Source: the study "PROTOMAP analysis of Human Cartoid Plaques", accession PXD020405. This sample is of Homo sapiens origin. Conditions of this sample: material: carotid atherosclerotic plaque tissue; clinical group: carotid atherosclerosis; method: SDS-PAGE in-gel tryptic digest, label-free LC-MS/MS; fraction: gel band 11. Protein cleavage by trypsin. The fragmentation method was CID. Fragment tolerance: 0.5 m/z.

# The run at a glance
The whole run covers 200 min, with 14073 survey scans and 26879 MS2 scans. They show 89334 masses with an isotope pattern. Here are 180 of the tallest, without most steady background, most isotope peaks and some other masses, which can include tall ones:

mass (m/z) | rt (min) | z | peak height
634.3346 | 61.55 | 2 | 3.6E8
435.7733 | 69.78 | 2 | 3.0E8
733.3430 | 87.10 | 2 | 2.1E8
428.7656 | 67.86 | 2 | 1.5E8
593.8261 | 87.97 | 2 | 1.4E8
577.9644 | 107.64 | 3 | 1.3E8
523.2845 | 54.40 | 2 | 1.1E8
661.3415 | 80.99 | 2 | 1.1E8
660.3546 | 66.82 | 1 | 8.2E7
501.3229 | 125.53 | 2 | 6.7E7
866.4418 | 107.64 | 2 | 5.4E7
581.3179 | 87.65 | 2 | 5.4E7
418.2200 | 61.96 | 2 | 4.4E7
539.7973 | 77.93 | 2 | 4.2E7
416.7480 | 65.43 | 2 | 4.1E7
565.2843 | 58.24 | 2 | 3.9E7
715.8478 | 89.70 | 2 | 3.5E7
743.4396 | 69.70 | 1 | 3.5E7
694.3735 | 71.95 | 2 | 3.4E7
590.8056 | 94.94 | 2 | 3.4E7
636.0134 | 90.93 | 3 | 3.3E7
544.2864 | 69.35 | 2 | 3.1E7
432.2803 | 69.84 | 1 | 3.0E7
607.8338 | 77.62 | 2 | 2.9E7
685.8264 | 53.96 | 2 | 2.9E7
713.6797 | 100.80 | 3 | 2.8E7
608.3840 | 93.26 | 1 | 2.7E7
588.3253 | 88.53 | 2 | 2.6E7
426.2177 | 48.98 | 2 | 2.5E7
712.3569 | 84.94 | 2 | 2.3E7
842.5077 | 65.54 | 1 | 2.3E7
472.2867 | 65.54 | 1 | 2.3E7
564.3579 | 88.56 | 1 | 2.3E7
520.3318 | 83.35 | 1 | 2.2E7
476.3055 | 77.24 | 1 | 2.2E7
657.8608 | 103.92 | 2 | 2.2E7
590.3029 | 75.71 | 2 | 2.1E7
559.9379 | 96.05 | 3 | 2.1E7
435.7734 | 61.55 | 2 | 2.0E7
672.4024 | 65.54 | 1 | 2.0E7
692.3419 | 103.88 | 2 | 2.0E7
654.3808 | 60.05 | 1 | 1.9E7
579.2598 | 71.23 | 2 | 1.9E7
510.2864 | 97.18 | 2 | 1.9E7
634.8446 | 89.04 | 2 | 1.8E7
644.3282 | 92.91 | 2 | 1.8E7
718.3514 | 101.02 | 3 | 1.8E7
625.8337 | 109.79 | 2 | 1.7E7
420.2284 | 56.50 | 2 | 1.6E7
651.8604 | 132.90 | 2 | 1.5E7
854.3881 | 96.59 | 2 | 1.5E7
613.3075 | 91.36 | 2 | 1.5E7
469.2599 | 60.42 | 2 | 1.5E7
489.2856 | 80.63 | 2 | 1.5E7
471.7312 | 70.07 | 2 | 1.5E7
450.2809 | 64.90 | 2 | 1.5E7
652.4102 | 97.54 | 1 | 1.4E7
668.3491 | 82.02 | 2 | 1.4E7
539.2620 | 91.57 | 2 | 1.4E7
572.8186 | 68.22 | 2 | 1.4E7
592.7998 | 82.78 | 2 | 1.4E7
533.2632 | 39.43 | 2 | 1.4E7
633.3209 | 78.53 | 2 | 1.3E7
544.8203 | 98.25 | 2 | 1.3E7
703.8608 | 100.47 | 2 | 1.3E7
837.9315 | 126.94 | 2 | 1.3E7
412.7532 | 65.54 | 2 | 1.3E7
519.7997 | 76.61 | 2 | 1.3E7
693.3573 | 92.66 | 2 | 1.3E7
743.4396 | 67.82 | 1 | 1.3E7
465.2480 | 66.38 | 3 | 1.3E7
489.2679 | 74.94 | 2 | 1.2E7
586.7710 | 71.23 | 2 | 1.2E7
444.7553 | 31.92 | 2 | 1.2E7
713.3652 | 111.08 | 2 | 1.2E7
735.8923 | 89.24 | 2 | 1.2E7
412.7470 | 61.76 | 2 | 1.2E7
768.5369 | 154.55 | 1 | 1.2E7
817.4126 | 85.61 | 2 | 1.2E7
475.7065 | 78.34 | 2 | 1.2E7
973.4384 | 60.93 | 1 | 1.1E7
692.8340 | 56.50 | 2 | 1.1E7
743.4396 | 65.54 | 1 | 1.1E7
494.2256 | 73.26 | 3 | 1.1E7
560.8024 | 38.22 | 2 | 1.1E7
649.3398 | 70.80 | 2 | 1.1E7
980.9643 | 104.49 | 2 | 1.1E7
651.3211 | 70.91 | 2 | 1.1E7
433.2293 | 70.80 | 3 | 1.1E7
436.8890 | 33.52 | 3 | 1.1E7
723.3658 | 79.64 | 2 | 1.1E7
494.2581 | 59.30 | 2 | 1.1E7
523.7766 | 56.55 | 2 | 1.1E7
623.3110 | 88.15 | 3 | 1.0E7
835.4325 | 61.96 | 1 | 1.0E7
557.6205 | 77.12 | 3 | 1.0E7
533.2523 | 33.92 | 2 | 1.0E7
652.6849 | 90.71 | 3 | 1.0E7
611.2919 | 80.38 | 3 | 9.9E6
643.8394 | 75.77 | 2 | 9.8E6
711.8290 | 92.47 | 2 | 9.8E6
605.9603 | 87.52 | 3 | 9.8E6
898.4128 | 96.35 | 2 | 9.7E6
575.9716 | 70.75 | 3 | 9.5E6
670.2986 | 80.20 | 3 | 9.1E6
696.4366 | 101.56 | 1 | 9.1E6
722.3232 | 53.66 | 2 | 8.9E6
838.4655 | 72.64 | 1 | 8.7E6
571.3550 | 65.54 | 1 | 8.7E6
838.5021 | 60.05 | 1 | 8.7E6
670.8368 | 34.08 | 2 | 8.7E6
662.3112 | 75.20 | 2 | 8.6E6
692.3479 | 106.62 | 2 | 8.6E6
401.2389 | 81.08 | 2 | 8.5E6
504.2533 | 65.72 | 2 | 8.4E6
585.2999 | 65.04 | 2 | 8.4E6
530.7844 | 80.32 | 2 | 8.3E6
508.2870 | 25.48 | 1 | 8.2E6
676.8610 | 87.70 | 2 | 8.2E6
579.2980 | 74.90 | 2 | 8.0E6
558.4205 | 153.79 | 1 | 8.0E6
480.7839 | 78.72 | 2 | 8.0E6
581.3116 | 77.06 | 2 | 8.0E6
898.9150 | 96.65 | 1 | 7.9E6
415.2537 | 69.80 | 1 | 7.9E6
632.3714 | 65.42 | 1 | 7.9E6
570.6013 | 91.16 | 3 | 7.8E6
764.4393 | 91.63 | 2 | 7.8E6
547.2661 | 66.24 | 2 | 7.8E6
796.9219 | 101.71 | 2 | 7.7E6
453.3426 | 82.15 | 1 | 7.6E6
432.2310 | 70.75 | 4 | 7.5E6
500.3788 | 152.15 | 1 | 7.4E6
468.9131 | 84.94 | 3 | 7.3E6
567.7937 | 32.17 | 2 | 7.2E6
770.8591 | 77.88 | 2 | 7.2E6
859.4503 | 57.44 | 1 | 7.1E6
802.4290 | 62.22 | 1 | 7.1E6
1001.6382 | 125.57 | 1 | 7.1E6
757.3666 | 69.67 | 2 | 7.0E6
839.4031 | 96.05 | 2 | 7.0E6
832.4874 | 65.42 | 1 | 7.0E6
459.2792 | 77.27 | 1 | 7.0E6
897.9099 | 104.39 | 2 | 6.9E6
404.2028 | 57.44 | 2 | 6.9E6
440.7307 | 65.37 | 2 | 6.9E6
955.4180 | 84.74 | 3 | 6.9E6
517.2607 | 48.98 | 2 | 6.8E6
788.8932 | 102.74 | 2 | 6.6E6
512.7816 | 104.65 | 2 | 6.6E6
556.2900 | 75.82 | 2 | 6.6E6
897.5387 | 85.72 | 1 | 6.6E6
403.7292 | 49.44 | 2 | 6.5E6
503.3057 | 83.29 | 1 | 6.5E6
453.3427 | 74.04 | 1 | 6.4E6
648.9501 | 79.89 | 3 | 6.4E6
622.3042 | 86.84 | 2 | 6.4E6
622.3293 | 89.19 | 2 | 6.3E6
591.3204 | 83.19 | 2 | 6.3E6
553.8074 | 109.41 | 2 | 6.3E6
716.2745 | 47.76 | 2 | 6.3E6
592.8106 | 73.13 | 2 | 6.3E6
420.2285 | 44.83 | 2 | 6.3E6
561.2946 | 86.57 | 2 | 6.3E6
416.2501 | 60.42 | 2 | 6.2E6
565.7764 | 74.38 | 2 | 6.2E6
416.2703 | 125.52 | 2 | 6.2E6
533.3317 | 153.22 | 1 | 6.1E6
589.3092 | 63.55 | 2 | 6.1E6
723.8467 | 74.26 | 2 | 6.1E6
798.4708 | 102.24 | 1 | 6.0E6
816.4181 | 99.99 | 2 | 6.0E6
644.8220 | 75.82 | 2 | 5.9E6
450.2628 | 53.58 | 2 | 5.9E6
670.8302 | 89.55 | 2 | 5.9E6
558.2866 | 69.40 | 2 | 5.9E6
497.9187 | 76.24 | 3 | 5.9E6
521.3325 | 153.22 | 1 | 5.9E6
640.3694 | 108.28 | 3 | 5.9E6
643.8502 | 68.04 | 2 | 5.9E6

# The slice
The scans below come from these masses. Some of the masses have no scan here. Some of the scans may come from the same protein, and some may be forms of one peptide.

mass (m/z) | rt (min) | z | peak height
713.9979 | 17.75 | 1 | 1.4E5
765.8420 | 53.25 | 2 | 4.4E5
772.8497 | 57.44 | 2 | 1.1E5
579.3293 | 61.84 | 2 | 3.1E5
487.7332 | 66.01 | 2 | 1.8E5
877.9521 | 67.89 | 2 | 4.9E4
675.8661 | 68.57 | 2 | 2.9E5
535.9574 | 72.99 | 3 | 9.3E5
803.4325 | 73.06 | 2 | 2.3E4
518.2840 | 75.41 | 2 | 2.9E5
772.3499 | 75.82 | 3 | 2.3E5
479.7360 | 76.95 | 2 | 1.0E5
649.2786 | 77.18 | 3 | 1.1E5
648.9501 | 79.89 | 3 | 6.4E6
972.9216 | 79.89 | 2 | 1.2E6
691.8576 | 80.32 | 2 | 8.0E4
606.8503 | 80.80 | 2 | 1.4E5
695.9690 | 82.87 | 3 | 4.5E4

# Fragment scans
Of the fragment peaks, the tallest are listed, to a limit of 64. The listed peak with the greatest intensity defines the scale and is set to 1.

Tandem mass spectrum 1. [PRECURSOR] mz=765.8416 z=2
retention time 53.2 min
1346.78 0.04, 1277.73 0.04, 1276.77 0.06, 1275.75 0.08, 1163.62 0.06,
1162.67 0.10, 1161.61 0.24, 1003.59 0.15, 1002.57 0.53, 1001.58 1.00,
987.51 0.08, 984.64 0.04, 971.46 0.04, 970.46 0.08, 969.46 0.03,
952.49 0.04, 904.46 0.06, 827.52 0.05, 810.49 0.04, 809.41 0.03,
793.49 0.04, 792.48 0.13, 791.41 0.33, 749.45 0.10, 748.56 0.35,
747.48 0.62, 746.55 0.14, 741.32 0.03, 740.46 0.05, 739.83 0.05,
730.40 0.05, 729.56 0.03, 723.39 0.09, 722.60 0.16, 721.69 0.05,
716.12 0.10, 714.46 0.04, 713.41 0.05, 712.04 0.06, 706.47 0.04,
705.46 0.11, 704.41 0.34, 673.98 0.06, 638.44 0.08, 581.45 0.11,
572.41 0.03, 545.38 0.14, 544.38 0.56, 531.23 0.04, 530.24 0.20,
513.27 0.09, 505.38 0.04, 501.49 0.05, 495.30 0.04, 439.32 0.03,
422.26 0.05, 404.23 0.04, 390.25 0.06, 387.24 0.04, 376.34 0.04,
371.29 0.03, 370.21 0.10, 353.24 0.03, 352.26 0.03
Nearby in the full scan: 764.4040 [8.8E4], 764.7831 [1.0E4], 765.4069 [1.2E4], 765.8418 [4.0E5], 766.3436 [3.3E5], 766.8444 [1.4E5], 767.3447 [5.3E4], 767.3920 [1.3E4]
Interpretation: SPANC[Carbamidomethyl]PLSC[Carbamidomethyl]PANSR
Confidence in the match: confident, 99%
Annotated peaks: 352.26 = b4-H2O+, 370.21 = b4+, 371.29 = b4+ isotope, 376.34 = y3+, 501.49 = y9++, 513.27 = b5-NH3+, 530.24 = b5+, 531.23 = b5+ isotope, 544.38 = y5+, 545.38 = y5+ isotope, 581.45 = y10++, 638.44 = y11++, 673.98 = y12++, 704.41 = y6+, 705.46 = y6+ isotope, 722.60 = y13++, 740.46 = b7+, 741.32 = b7+ isotope, 791.41 = y7+, 792.48 = y7+ isotope, 809.41 = b8-H2O+, 810.49 = b8-NH3+, 827.52 = b8+, 904.46 = y8+, 969.46 = b9-H2O+, 970.46 = b9-NH3+, 971.46 = b9-NH3+ isotope, 984.64 = y9-NH3+, 987.51 = b9+, 1001.58 = y9+, 1002.57 = y9+ isotope, 1161.61 = y10+, 1162.67 = y10+ isotope, 1275.75 = y11+, 1276.77 = y11+ isotope, 1346.78 = y12+

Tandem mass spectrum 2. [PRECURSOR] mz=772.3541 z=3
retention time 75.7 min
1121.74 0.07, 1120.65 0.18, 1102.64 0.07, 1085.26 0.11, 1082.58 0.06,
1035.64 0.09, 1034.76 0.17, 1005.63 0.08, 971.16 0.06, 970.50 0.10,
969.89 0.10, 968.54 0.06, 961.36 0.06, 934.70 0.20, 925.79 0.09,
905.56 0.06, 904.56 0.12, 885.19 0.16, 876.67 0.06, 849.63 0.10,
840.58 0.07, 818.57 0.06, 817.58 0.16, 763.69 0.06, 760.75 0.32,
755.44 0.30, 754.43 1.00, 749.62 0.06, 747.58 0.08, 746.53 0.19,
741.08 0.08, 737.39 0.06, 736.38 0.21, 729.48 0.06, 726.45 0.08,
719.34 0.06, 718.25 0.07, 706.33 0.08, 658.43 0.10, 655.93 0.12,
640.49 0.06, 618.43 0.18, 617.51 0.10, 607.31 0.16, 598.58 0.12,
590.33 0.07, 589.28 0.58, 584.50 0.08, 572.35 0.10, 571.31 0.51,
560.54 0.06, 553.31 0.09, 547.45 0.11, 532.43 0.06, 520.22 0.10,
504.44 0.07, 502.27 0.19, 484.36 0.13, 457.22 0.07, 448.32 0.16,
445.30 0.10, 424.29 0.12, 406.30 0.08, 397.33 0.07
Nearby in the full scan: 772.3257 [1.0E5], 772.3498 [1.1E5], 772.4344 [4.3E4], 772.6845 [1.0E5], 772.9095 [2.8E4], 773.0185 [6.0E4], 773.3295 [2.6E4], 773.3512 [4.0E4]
Interpretation: TKSDMM[Oxidation]EENIDTSAQAVAETK
Confidence in the match: tentative, 55%
Lower-ranked matches: TKSDM[Oxidation]MEENIDTSAQAVAETK - doubtful, 30%
Localization is not certain.
Annotated peaks, taking the likeliest candidate: 448.32 = y4+, 547.45 = y5+, 589.28 = b10-H2O++, 598.58 = b10++, 617.51 = y12++, 618.43 = y6+, 655.93 = b11++, 706.33 = b12++, 729.48 = y7-NH3+, 746.53 = y7+, 747.58 = y7+ isotope, 817.58 = y8+, 818.57 = y8+ isotope, 849.63 = b15++, 885.19 = b16++, 904.56 = y9+, 905.56 = y9+ isotope, 934.70 = b17++, 968.54 = b8+, 969.89 = b18++, 1005.63 = y10+, 1034.76 = b19++ or y19-H2O++, 1082.58 = b9+, 1085.26 = b20++, 1102.64 = y11-H2O+, 1120.65 = y11+, 1121.74 = y11+ isotope

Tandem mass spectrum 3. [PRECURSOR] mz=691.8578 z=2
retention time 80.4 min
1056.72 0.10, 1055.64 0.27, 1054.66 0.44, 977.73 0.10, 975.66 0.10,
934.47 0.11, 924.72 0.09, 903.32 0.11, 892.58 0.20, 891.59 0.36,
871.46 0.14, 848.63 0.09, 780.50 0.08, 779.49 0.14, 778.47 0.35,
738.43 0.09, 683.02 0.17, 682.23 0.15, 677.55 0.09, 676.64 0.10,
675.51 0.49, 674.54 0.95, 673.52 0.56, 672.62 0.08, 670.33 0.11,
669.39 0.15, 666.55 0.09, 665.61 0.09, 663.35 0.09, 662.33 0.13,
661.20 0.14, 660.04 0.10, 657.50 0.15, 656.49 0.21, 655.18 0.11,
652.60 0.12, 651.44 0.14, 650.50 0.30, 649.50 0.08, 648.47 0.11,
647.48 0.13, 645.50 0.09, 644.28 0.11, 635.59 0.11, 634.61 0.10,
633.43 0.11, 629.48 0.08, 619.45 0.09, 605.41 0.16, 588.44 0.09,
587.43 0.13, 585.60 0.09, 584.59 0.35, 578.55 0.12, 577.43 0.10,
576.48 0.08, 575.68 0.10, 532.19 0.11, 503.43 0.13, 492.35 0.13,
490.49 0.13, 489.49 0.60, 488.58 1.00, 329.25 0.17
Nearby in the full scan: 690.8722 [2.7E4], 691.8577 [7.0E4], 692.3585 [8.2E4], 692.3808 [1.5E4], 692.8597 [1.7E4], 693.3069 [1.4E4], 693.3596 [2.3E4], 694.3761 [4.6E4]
Interpretation: NTLYLQM[Oxidation]NSLR[Methyl]
Confidence in the match: fairly confident, 85%
Annotated peaks: 329.25 = b3+, 492.35 = b4+, 503.43 = y4+, 584.59 = y9++, 587.43 = b5-H2O+, 605.41 = b5+, 633.43 = y5-NH3+, 650.50 = y5+, 651.44 = y5+ isotope, 683.02 = precursor-H2O++, 778.47 = y6+, 779.49 = y6+ isotope, 891.59 = y7+, 892.58 = y7+ isotope, 1054.66 = y8+, 1055.64 = y8+ isotope

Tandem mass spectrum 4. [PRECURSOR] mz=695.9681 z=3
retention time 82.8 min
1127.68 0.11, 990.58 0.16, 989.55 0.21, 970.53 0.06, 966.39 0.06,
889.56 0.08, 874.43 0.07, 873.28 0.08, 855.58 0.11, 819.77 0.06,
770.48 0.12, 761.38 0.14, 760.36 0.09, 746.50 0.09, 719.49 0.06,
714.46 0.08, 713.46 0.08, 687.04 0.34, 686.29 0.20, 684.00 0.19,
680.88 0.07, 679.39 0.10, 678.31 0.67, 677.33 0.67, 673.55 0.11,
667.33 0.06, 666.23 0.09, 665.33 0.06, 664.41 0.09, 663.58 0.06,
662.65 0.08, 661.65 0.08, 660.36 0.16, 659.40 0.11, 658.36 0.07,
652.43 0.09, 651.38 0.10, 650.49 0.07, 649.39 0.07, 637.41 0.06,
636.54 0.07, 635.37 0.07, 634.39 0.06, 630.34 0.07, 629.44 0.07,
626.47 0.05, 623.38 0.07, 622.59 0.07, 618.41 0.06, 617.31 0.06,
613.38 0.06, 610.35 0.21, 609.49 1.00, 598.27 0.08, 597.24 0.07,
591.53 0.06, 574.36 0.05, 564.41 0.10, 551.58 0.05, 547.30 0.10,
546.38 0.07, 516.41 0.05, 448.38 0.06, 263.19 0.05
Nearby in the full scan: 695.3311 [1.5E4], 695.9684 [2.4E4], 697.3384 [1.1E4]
Interpretation: SDMM[Oxidation]EENIDTSAQAVAETK
Confidence in the match: tentative, 45%
Lower-ranked matches: SDM[Oxidation]MEENIDTSAQAVAETK - tentative, 45%
Localization is not certain.
Annotated peaks, taking the likeliest candidate: 448.38 = y4+, 547.30 = y5+, 617.31 = y12++, 635.37 = b11++, 746.50 = y7+, 761.38 = b14-H2O++, 770.48 = b14++, 855.58 = b16++, 966.39 = b8+, 970.53 = b18++

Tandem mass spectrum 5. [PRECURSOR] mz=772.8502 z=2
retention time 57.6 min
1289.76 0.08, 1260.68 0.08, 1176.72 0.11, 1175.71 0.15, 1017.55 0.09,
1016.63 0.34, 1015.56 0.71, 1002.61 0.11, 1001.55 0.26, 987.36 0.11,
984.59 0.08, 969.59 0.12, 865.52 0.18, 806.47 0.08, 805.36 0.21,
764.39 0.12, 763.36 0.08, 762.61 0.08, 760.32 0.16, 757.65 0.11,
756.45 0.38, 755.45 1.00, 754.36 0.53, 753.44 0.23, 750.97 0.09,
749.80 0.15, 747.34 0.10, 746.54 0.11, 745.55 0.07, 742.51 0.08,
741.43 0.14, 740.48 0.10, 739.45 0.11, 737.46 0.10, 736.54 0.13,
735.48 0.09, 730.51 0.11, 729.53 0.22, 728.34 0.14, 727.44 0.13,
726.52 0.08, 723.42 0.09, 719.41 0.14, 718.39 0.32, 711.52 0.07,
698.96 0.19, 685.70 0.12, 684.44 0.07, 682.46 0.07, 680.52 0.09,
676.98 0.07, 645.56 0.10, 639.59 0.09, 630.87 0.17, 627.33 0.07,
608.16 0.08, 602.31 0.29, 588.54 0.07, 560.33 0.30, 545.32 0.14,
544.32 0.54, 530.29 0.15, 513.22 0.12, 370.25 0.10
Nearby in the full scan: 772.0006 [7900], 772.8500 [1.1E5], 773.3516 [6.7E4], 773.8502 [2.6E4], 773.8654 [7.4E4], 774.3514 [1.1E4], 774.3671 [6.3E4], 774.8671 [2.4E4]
Against scan 1, the neutral mass is about 14.02 Da heavier. Shared peaks include that scan's b4+, b5+ and y5+. Shifted by that mass: scan 1's b9+ to 1001.55, y6+ to 718.39, y7+ to 805.36, y9+ to 1015.56, y10+ to 1175.71.
Interpretation: SPANC[Carbamidomethyl]PLSC[Propionamide]PANSR
Confidence in the match: fairly confident, 90%
Annotated peaks: 370.25 = b4+, 513.22 = b5-NH3+, 530.29 = b5+, 544.32 = y5+, 545.32 = y5+ isotope, 588.54 = y10++, 627.33 = b6+, 645.56 = y11++, 718.39 = y6+, 719.41 = y6+ isotope, 723.42 = b7-NH3+, 729.53 = y13++, 805.36 = y7+, 806.47 = y7+ isotope, 984.59 = b9-NH3+, 1001.55 = b9+, 1002.61 = b9+ isotope, 1015.56 = y9+, 1016.63 = y9+ isotope, 1175.71 = y10+, 1176.72 = y10+ isotope, 1289.76 = y11+

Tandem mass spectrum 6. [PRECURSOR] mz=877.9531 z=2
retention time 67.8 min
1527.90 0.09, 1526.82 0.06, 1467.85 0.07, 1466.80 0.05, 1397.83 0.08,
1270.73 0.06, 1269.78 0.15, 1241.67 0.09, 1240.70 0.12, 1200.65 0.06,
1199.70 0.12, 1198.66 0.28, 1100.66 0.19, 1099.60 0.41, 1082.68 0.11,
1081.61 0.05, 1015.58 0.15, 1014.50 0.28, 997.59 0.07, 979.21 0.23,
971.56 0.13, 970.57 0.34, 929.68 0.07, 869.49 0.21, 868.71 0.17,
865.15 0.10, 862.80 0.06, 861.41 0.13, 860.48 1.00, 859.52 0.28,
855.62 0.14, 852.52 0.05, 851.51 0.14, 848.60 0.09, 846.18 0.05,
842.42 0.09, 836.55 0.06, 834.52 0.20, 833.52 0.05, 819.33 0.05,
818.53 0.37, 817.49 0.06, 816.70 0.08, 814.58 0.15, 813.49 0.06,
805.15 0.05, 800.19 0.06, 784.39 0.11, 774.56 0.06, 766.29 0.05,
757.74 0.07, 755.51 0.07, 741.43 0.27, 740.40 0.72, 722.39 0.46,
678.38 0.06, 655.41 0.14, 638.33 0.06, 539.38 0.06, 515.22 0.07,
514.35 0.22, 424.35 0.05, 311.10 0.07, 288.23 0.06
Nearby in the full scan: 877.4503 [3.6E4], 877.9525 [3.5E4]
Interpretation: HEASDFPC[Carbamidomethyl]RVAKLPK
Confidence in the match: tentative, 50%
Annotated peaks: 539.38 = y5-NH3+, 638.33 = y6-NH3+, 655.41 = y6+, 766.29 = b7-H2O+, 784.39 = b7+, 868.71 = precursor-H2O++, 1198.66 = y10-NH3+, 1199.70 = y10-NH3+ isotope

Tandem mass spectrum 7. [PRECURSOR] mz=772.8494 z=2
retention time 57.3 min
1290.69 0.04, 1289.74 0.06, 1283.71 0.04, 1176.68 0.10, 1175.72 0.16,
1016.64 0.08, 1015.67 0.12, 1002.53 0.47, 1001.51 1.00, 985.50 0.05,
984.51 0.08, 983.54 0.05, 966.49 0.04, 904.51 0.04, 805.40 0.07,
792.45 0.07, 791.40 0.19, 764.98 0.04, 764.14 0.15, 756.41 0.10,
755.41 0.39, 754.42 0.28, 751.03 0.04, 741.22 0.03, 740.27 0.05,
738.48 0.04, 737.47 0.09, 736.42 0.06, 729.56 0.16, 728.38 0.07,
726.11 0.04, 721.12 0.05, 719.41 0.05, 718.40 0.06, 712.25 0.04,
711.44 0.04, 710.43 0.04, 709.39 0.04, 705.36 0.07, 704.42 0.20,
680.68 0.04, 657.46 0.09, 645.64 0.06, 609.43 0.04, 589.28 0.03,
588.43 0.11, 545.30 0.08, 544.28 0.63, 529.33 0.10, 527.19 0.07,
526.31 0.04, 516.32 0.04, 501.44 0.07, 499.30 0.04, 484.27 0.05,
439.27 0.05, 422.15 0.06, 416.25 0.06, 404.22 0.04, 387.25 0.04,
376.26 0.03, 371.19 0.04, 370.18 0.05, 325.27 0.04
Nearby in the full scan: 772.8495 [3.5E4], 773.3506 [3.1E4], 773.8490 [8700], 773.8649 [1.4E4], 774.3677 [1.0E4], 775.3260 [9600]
The same precursor as scan 5 and at about the same time. A modification may sit on another residue here, which would move the fragments between the two sites. Recurring here: that scan's b4+, y10+, y10++, y11+ and y13++.
Interpretation: SPANC[Propionamide]PLSC[Carbamidomethyl]PANSR
Confidence in the match: fairly confident, 90%
Annotated peaks: 370.18 = b4+, 376.26 = y3+, 516.32 = a5+, 527.19 = b5-NH3+, 544.28 = b5+ or y5+, 588.43 = y10++, 704.42 = y6+, 705.36 = y6+ isotope, 729.56 = y13++, 736.42 = b7-H2O+, 737.47 = b7-NH3+, 738.48 = b7-NH3+ isotope, 754.42 = b7+, 764.14 = precursor-H2O++, 791.40 = y7+, 792.45 = y7+ isotope, 904.51 = y8+, 1001.51 = y9+, 1002.53 = y9+ isotope, 1175.72 = y10+, 1176.68 = y10+ isotope, 1283.71 = b12+, 1289.74 = y11+, 1290.69 = y11+ isotope

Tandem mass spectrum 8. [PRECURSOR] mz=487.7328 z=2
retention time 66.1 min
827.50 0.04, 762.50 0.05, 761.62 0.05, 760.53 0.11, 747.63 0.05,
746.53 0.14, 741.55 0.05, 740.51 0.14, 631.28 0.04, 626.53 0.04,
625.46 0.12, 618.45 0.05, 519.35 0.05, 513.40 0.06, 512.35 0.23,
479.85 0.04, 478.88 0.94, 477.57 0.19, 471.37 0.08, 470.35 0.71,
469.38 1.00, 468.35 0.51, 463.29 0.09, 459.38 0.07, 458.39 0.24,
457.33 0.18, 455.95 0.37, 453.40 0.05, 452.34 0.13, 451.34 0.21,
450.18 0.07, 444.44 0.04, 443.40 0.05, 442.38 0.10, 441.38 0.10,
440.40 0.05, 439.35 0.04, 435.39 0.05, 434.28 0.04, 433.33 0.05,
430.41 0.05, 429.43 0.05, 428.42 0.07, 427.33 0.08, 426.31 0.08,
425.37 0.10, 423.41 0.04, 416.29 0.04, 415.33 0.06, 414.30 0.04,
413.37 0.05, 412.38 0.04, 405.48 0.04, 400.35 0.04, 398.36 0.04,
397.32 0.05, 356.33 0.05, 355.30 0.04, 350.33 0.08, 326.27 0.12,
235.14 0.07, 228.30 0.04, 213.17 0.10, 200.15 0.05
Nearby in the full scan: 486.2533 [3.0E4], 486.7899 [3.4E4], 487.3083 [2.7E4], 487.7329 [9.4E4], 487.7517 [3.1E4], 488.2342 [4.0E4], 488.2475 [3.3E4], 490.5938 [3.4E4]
Interpretation: M[Oxidation]SDLSVIGH
Confidence in the match: confident, 99%
Annotated peaks: 213.17 = y2+, 235.14 = b2+, 326.27 = y3+, 350.33 = b3+, 425.37 = y4+, 463.29 = b4+, 478.88 = precursor-H2O++, 512.35 = y5+, 513.40 = y5+ isotope, 625.46 = y6+, 626.53 = y6+ isotope, 631.28 = b6-H2O+, 740.51 = y7+, 741.55 = y7+ isotope, 762.50 = b7+, 827.50 = y8+

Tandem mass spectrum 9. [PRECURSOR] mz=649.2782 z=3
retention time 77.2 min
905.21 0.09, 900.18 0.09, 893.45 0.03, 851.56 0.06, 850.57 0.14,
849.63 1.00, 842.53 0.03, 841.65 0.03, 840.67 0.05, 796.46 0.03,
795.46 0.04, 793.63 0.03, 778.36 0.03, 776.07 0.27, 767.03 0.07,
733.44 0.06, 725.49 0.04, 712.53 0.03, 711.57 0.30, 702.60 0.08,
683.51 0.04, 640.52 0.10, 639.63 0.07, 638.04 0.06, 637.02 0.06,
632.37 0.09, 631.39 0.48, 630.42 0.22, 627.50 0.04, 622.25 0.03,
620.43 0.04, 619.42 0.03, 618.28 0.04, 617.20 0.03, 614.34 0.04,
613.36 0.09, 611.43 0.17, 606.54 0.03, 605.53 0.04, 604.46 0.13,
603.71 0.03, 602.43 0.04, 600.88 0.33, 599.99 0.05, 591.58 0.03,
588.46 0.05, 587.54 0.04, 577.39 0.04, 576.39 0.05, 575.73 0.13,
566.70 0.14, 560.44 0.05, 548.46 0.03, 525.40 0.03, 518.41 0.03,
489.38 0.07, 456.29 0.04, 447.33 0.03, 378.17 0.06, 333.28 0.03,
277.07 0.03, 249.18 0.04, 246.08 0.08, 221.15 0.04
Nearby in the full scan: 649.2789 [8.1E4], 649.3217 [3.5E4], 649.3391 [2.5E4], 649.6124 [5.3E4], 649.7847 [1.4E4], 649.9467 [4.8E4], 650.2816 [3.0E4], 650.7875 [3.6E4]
Interpretation: FTFEEAAKEC[Carbamidomethyl]EN[Deamidated]QDAR
Confidence in the match: fairly confident, 95%
Annotated peaks: 246.08 = y2+, 249.18 = b2+, 489.38 = y4+, 525.40 = b4+, 566.70 = y14+++ or y9-H2O++, 575.73 = y9++, 604.46 = y5+, 605.53 = y5+ isotope, 611.43 = y10++, 711.57 = y12++, 725.49 = b6+, 733.44 = y6+, 776.07 = y13++, 849.63 = y14++, 893.45 = y7+, 900.18 = y15++

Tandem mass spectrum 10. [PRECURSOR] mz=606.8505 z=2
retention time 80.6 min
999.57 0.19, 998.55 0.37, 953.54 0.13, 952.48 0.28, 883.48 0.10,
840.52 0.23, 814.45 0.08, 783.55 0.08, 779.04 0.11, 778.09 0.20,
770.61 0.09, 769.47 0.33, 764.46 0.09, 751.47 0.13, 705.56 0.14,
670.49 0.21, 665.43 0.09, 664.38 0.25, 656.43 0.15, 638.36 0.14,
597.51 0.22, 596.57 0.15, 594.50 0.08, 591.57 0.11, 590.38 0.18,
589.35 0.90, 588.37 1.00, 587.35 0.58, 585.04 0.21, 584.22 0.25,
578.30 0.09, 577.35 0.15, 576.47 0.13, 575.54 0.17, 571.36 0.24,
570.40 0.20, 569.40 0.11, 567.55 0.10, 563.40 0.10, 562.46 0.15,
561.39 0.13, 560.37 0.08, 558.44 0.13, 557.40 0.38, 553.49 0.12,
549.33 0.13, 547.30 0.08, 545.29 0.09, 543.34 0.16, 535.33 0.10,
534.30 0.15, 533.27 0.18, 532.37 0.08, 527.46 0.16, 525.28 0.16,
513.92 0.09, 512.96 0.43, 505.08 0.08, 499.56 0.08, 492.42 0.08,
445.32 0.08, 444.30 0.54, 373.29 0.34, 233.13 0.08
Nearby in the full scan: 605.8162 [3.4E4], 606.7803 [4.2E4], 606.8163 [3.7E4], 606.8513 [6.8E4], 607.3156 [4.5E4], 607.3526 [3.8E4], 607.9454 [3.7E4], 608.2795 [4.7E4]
Interpretation: not identified

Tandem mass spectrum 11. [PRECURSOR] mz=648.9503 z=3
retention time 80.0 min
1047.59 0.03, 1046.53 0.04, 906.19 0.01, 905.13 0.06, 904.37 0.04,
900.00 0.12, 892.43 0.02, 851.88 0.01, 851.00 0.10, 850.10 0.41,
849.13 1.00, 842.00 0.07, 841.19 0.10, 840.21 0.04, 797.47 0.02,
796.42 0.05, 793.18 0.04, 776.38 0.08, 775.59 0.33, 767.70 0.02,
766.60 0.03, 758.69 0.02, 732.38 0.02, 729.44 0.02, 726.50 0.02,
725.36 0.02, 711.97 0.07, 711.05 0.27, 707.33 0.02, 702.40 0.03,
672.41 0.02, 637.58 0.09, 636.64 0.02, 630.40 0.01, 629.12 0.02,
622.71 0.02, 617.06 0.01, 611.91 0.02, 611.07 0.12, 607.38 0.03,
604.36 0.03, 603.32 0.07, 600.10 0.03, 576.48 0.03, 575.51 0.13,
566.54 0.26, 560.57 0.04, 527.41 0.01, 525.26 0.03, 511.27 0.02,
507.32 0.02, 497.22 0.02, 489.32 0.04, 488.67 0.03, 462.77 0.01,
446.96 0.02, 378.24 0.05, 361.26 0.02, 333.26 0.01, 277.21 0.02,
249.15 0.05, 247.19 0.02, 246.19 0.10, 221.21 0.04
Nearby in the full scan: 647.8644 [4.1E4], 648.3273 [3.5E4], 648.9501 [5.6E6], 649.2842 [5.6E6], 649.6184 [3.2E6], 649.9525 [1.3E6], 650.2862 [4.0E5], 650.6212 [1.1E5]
Relative to scan 9, the neutral mass is about 0.98 Da lighter. Recurring here: scan 9's b2+, b4+, b6+, y2+, y4+, y9++, y10++ and y13++.
Interpretation: FTFEEAAKEC[Carbamidomethyl]ENQDAR
Confidence in the match: confident, 99%
Annotated peaks: 221.21 = a2+, 246.19 = y2+, 249.15 = b2+, 361.26 = y3+, 378.24 = b3-H2O+, 489.32 = y4+, 525.26 = b4+, 566.54 = y14+++ or y9-H2O++, 575.51 = y9++, 603.32 = y5+, 604.36 = y5+ isotope, 607.38 = b10++, 611.07 = y10++, 637.58 = y11-H2O++, 707.33 = b6-H2O+, 711.05 = y12++, 725.36 = b6+, 775.59 = y13++, 796.42 = b7+, 797.47 = b7+ isotope, 849.13 = y14++, 892.43 = y7+

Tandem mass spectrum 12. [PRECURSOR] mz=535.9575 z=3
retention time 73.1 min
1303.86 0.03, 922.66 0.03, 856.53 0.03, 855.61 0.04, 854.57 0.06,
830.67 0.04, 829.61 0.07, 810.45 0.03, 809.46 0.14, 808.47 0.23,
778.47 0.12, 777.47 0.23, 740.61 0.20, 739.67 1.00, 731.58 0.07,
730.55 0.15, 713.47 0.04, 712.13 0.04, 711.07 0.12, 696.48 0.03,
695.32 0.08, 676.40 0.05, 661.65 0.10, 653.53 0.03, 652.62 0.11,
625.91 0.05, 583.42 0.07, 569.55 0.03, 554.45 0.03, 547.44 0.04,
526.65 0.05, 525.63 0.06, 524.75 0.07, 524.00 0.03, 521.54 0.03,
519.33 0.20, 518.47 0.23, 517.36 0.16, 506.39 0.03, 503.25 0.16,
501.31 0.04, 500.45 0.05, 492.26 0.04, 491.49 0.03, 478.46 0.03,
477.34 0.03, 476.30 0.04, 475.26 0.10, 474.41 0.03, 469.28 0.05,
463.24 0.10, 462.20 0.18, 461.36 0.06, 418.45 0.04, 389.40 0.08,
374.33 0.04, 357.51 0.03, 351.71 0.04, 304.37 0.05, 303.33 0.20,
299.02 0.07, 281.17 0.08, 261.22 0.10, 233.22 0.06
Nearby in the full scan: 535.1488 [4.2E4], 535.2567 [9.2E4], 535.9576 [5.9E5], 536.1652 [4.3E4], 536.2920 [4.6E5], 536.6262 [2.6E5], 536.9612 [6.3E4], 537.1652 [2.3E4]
Interpretation: KGVAINFVTEEDKR
Confidence in the match: confident, 99%
Annotated peaks: 303.33 = y2+, 389.40 = y6++, 418.45 = y3+, 469.28 = b5+, 503.25 = y8-H2O++, 547.44 = y4+, 569.55 = y9++, 583.42 = b6+, 625.91 = y10++, 652.62 = b12++ or y11-H2O++, 661.65 = y11++, 676.40 = y5+, 711.07 = y12++, 730.55 = b7+, 731.58 = b7+ isotope, 739.67 = y13++, 777.47 = y6+, 778.47 = y6+ isotope, 829.61 = b8+, 830.67 = b8+ isotope

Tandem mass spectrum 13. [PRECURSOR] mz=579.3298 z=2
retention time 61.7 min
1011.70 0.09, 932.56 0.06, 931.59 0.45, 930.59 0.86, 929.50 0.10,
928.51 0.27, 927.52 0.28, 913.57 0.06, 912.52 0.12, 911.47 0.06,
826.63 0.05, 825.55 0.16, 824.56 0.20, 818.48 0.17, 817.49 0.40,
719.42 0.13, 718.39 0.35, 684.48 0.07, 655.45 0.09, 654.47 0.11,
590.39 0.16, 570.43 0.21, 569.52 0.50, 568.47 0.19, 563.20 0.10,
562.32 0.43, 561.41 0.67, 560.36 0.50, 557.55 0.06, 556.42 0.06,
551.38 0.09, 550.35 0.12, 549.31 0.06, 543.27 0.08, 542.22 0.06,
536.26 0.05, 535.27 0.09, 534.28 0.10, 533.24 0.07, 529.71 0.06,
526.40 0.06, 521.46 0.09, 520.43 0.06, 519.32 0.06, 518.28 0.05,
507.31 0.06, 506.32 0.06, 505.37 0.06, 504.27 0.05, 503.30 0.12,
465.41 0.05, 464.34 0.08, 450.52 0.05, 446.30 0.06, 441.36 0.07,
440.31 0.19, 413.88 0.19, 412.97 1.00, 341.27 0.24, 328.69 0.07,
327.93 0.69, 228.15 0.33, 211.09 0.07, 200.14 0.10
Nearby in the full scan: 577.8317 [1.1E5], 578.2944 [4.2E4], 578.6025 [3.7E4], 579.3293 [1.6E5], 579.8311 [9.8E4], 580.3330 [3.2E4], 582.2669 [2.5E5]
Interpretation: VKFKSQQHR
Confidence in the match: confident, 98%
Annotated peaks: 200.14 = a2+, 211.09 = b2-NH3+, 228.15 = b2+, 440.31 = y3+, 441.36 = y3+ isotope, 503.30 = b4+, 504.27 = b4+ isotope, 568.47 = y4+, 590.39 = b5+, 718.39 = b6+, 719.42 = b6+ isotope, 912.52 = y7-H2O+, 930.59 = y7+, 931.59 = y7+ isotope

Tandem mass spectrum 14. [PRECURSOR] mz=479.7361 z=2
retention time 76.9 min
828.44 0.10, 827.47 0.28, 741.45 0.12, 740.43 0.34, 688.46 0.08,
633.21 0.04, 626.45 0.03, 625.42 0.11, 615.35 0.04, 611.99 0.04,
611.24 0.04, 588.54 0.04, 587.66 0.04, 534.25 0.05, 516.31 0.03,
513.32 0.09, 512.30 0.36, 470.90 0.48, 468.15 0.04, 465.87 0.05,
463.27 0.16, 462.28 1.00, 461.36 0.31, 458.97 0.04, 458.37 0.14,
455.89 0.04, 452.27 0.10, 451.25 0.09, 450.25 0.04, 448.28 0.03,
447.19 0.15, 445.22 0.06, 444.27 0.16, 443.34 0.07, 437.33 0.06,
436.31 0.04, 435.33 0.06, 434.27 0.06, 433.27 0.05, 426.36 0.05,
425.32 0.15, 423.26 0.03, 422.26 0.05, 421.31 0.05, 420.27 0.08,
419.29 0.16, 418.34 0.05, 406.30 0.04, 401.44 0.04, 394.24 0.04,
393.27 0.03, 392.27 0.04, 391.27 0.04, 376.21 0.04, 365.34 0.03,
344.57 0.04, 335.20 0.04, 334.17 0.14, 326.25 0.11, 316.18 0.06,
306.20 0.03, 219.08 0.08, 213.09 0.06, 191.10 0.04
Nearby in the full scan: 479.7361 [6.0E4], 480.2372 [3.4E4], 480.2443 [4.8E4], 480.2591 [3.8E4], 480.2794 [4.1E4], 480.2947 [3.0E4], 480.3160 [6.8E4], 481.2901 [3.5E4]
Relative to scan 8, this peptide measures about 15.99 Da lighter. Recurring here: that scan's y2+, y3+, y4+, y5+, y6+, y7+ and y8+. Moved by the same mass: scan 8's b2+ to 219.08, b3+ to 334.17, b4+ to 447.19.
Interpretation: MSDLSVIGH
Confidence in the match: confident, 99%
Annotated peaks: 191.10 = a2+, 213.09 = y2+, 219.08 = b2+, 306.20 = a3+, 316.18 = b3-H2O+, 326.25 = y3+, 334.17 = b3+, 425.32 = y4+, 426.36 = y4+ isotope, 447.19 = b4+, 448.28 = b4+ isotope, 470.90 = precursor-H2O++, 512.30 = y5+, 513.32 = y5+ isotope, 516.31 = b5-H2O+, 534.25 = b5+, 615.35 = b6-H2O+, 625.42 = y6+, 626.45 = y6+ isotope, 740.43 = y7+, 741.45 = y7+ isotope, 827.47 = y8+, 828.44 = y8+ isotope

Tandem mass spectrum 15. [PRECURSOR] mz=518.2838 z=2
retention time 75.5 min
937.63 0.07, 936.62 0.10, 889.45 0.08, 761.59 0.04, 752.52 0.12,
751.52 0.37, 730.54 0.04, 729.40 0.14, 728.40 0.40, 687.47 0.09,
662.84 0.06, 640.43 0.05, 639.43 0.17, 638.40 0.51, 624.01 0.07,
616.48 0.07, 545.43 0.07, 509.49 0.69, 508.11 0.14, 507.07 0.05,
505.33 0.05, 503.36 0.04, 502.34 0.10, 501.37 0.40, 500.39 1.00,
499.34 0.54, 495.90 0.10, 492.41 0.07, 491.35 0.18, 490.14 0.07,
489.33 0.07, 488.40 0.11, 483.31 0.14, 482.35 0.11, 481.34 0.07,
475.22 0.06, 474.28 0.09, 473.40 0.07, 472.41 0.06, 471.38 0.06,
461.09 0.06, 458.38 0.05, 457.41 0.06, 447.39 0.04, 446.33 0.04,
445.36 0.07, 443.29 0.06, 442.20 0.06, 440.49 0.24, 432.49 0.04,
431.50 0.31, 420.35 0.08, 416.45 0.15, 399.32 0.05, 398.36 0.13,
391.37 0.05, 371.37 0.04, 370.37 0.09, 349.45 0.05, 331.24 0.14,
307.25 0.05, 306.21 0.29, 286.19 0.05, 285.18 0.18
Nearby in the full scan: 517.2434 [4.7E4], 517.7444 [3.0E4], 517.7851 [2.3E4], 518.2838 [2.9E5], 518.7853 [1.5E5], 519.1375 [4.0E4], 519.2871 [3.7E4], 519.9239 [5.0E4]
Interpretation: RKSEM[Oxidation]LQK
Confidence in the match: confident, 98%
Annotated peaks: 285.18 = b2+, 370.37 = y3-H2O+, 440.49 = y7++, 473.40 = a4+, 483.31 = b4-H2O+, 509.49 = precursor-H2O++, 751.52 = y6+, 752.52 = y6+ isotope, 761.59 = b6+, 889.45 = b7+

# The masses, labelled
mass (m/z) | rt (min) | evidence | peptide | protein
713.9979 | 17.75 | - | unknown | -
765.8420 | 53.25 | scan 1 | SPANC[Carbamidomethyl]PLSC[Carbamidomethyl]PANSR | FCGBP
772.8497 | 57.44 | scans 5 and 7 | SPANC[Propionamide]PLSC[Carbamidomethyl]PANSR | FCGBP
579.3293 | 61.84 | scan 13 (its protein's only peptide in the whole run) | VKFKSQQHR | PTGFR (rests on one peptide)
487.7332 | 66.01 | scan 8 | M[Oxidation]SDLSVIGH | VCAN
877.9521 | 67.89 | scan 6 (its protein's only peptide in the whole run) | HEASDFPC[Carbamidomethyl]RVAKLPK (uncertain) | PTPN1, if the peptide is right (rests on one peptide)
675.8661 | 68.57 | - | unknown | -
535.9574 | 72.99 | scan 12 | KGVAINFVTEEDKR | EIF4A2
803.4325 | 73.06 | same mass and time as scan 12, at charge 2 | KGVAINFVTEEDKR | EIF4A2
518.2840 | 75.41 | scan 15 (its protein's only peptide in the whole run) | RKSEM[Oxidation]LQK | FMR1NB (rests on one peptide)
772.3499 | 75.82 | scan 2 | TKSDMM[Oxidation]EENIDTSAQAVAETK (site uncertain) | HMGN5
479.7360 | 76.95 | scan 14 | MSDLSVIGH | VCAN
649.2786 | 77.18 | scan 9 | FTFEEAAKEC[Carbamidomethyl]EN[Deamidated]QDAR | VCAN
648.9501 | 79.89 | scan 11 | FTFEEAAKEC[Carbamidomethyl]ENQDAR | VCAN
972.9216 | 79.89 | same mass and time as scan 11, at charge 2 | FTFEEAAKEC[Carbamidomethyl]ENQDAR | VCAN
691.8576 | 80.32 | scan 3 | NTLYLQM[Oxidation]NSLR[Methyl] | IGHV3-74 (or a close relative)
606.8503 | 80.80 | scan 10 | unknown | -
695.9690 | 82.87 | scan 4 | SDMM[Oxidation]EENIDTSAQAVAETK (site uncertain) | HMGN5

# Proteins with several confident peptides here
- Scans 2 and 4: 2 peptides of High mobility group nucleosome-binding domain-containing protein 5 (HMGN5, P82970). These scans cover residues 47-67 of its 282 residues.
- Scans 8, 9, 11 and 14: 2 peptides of Versican core protein (VCAN, P13611). These scans cover residues 261-276 and 1337-1345 of its 3396 residues.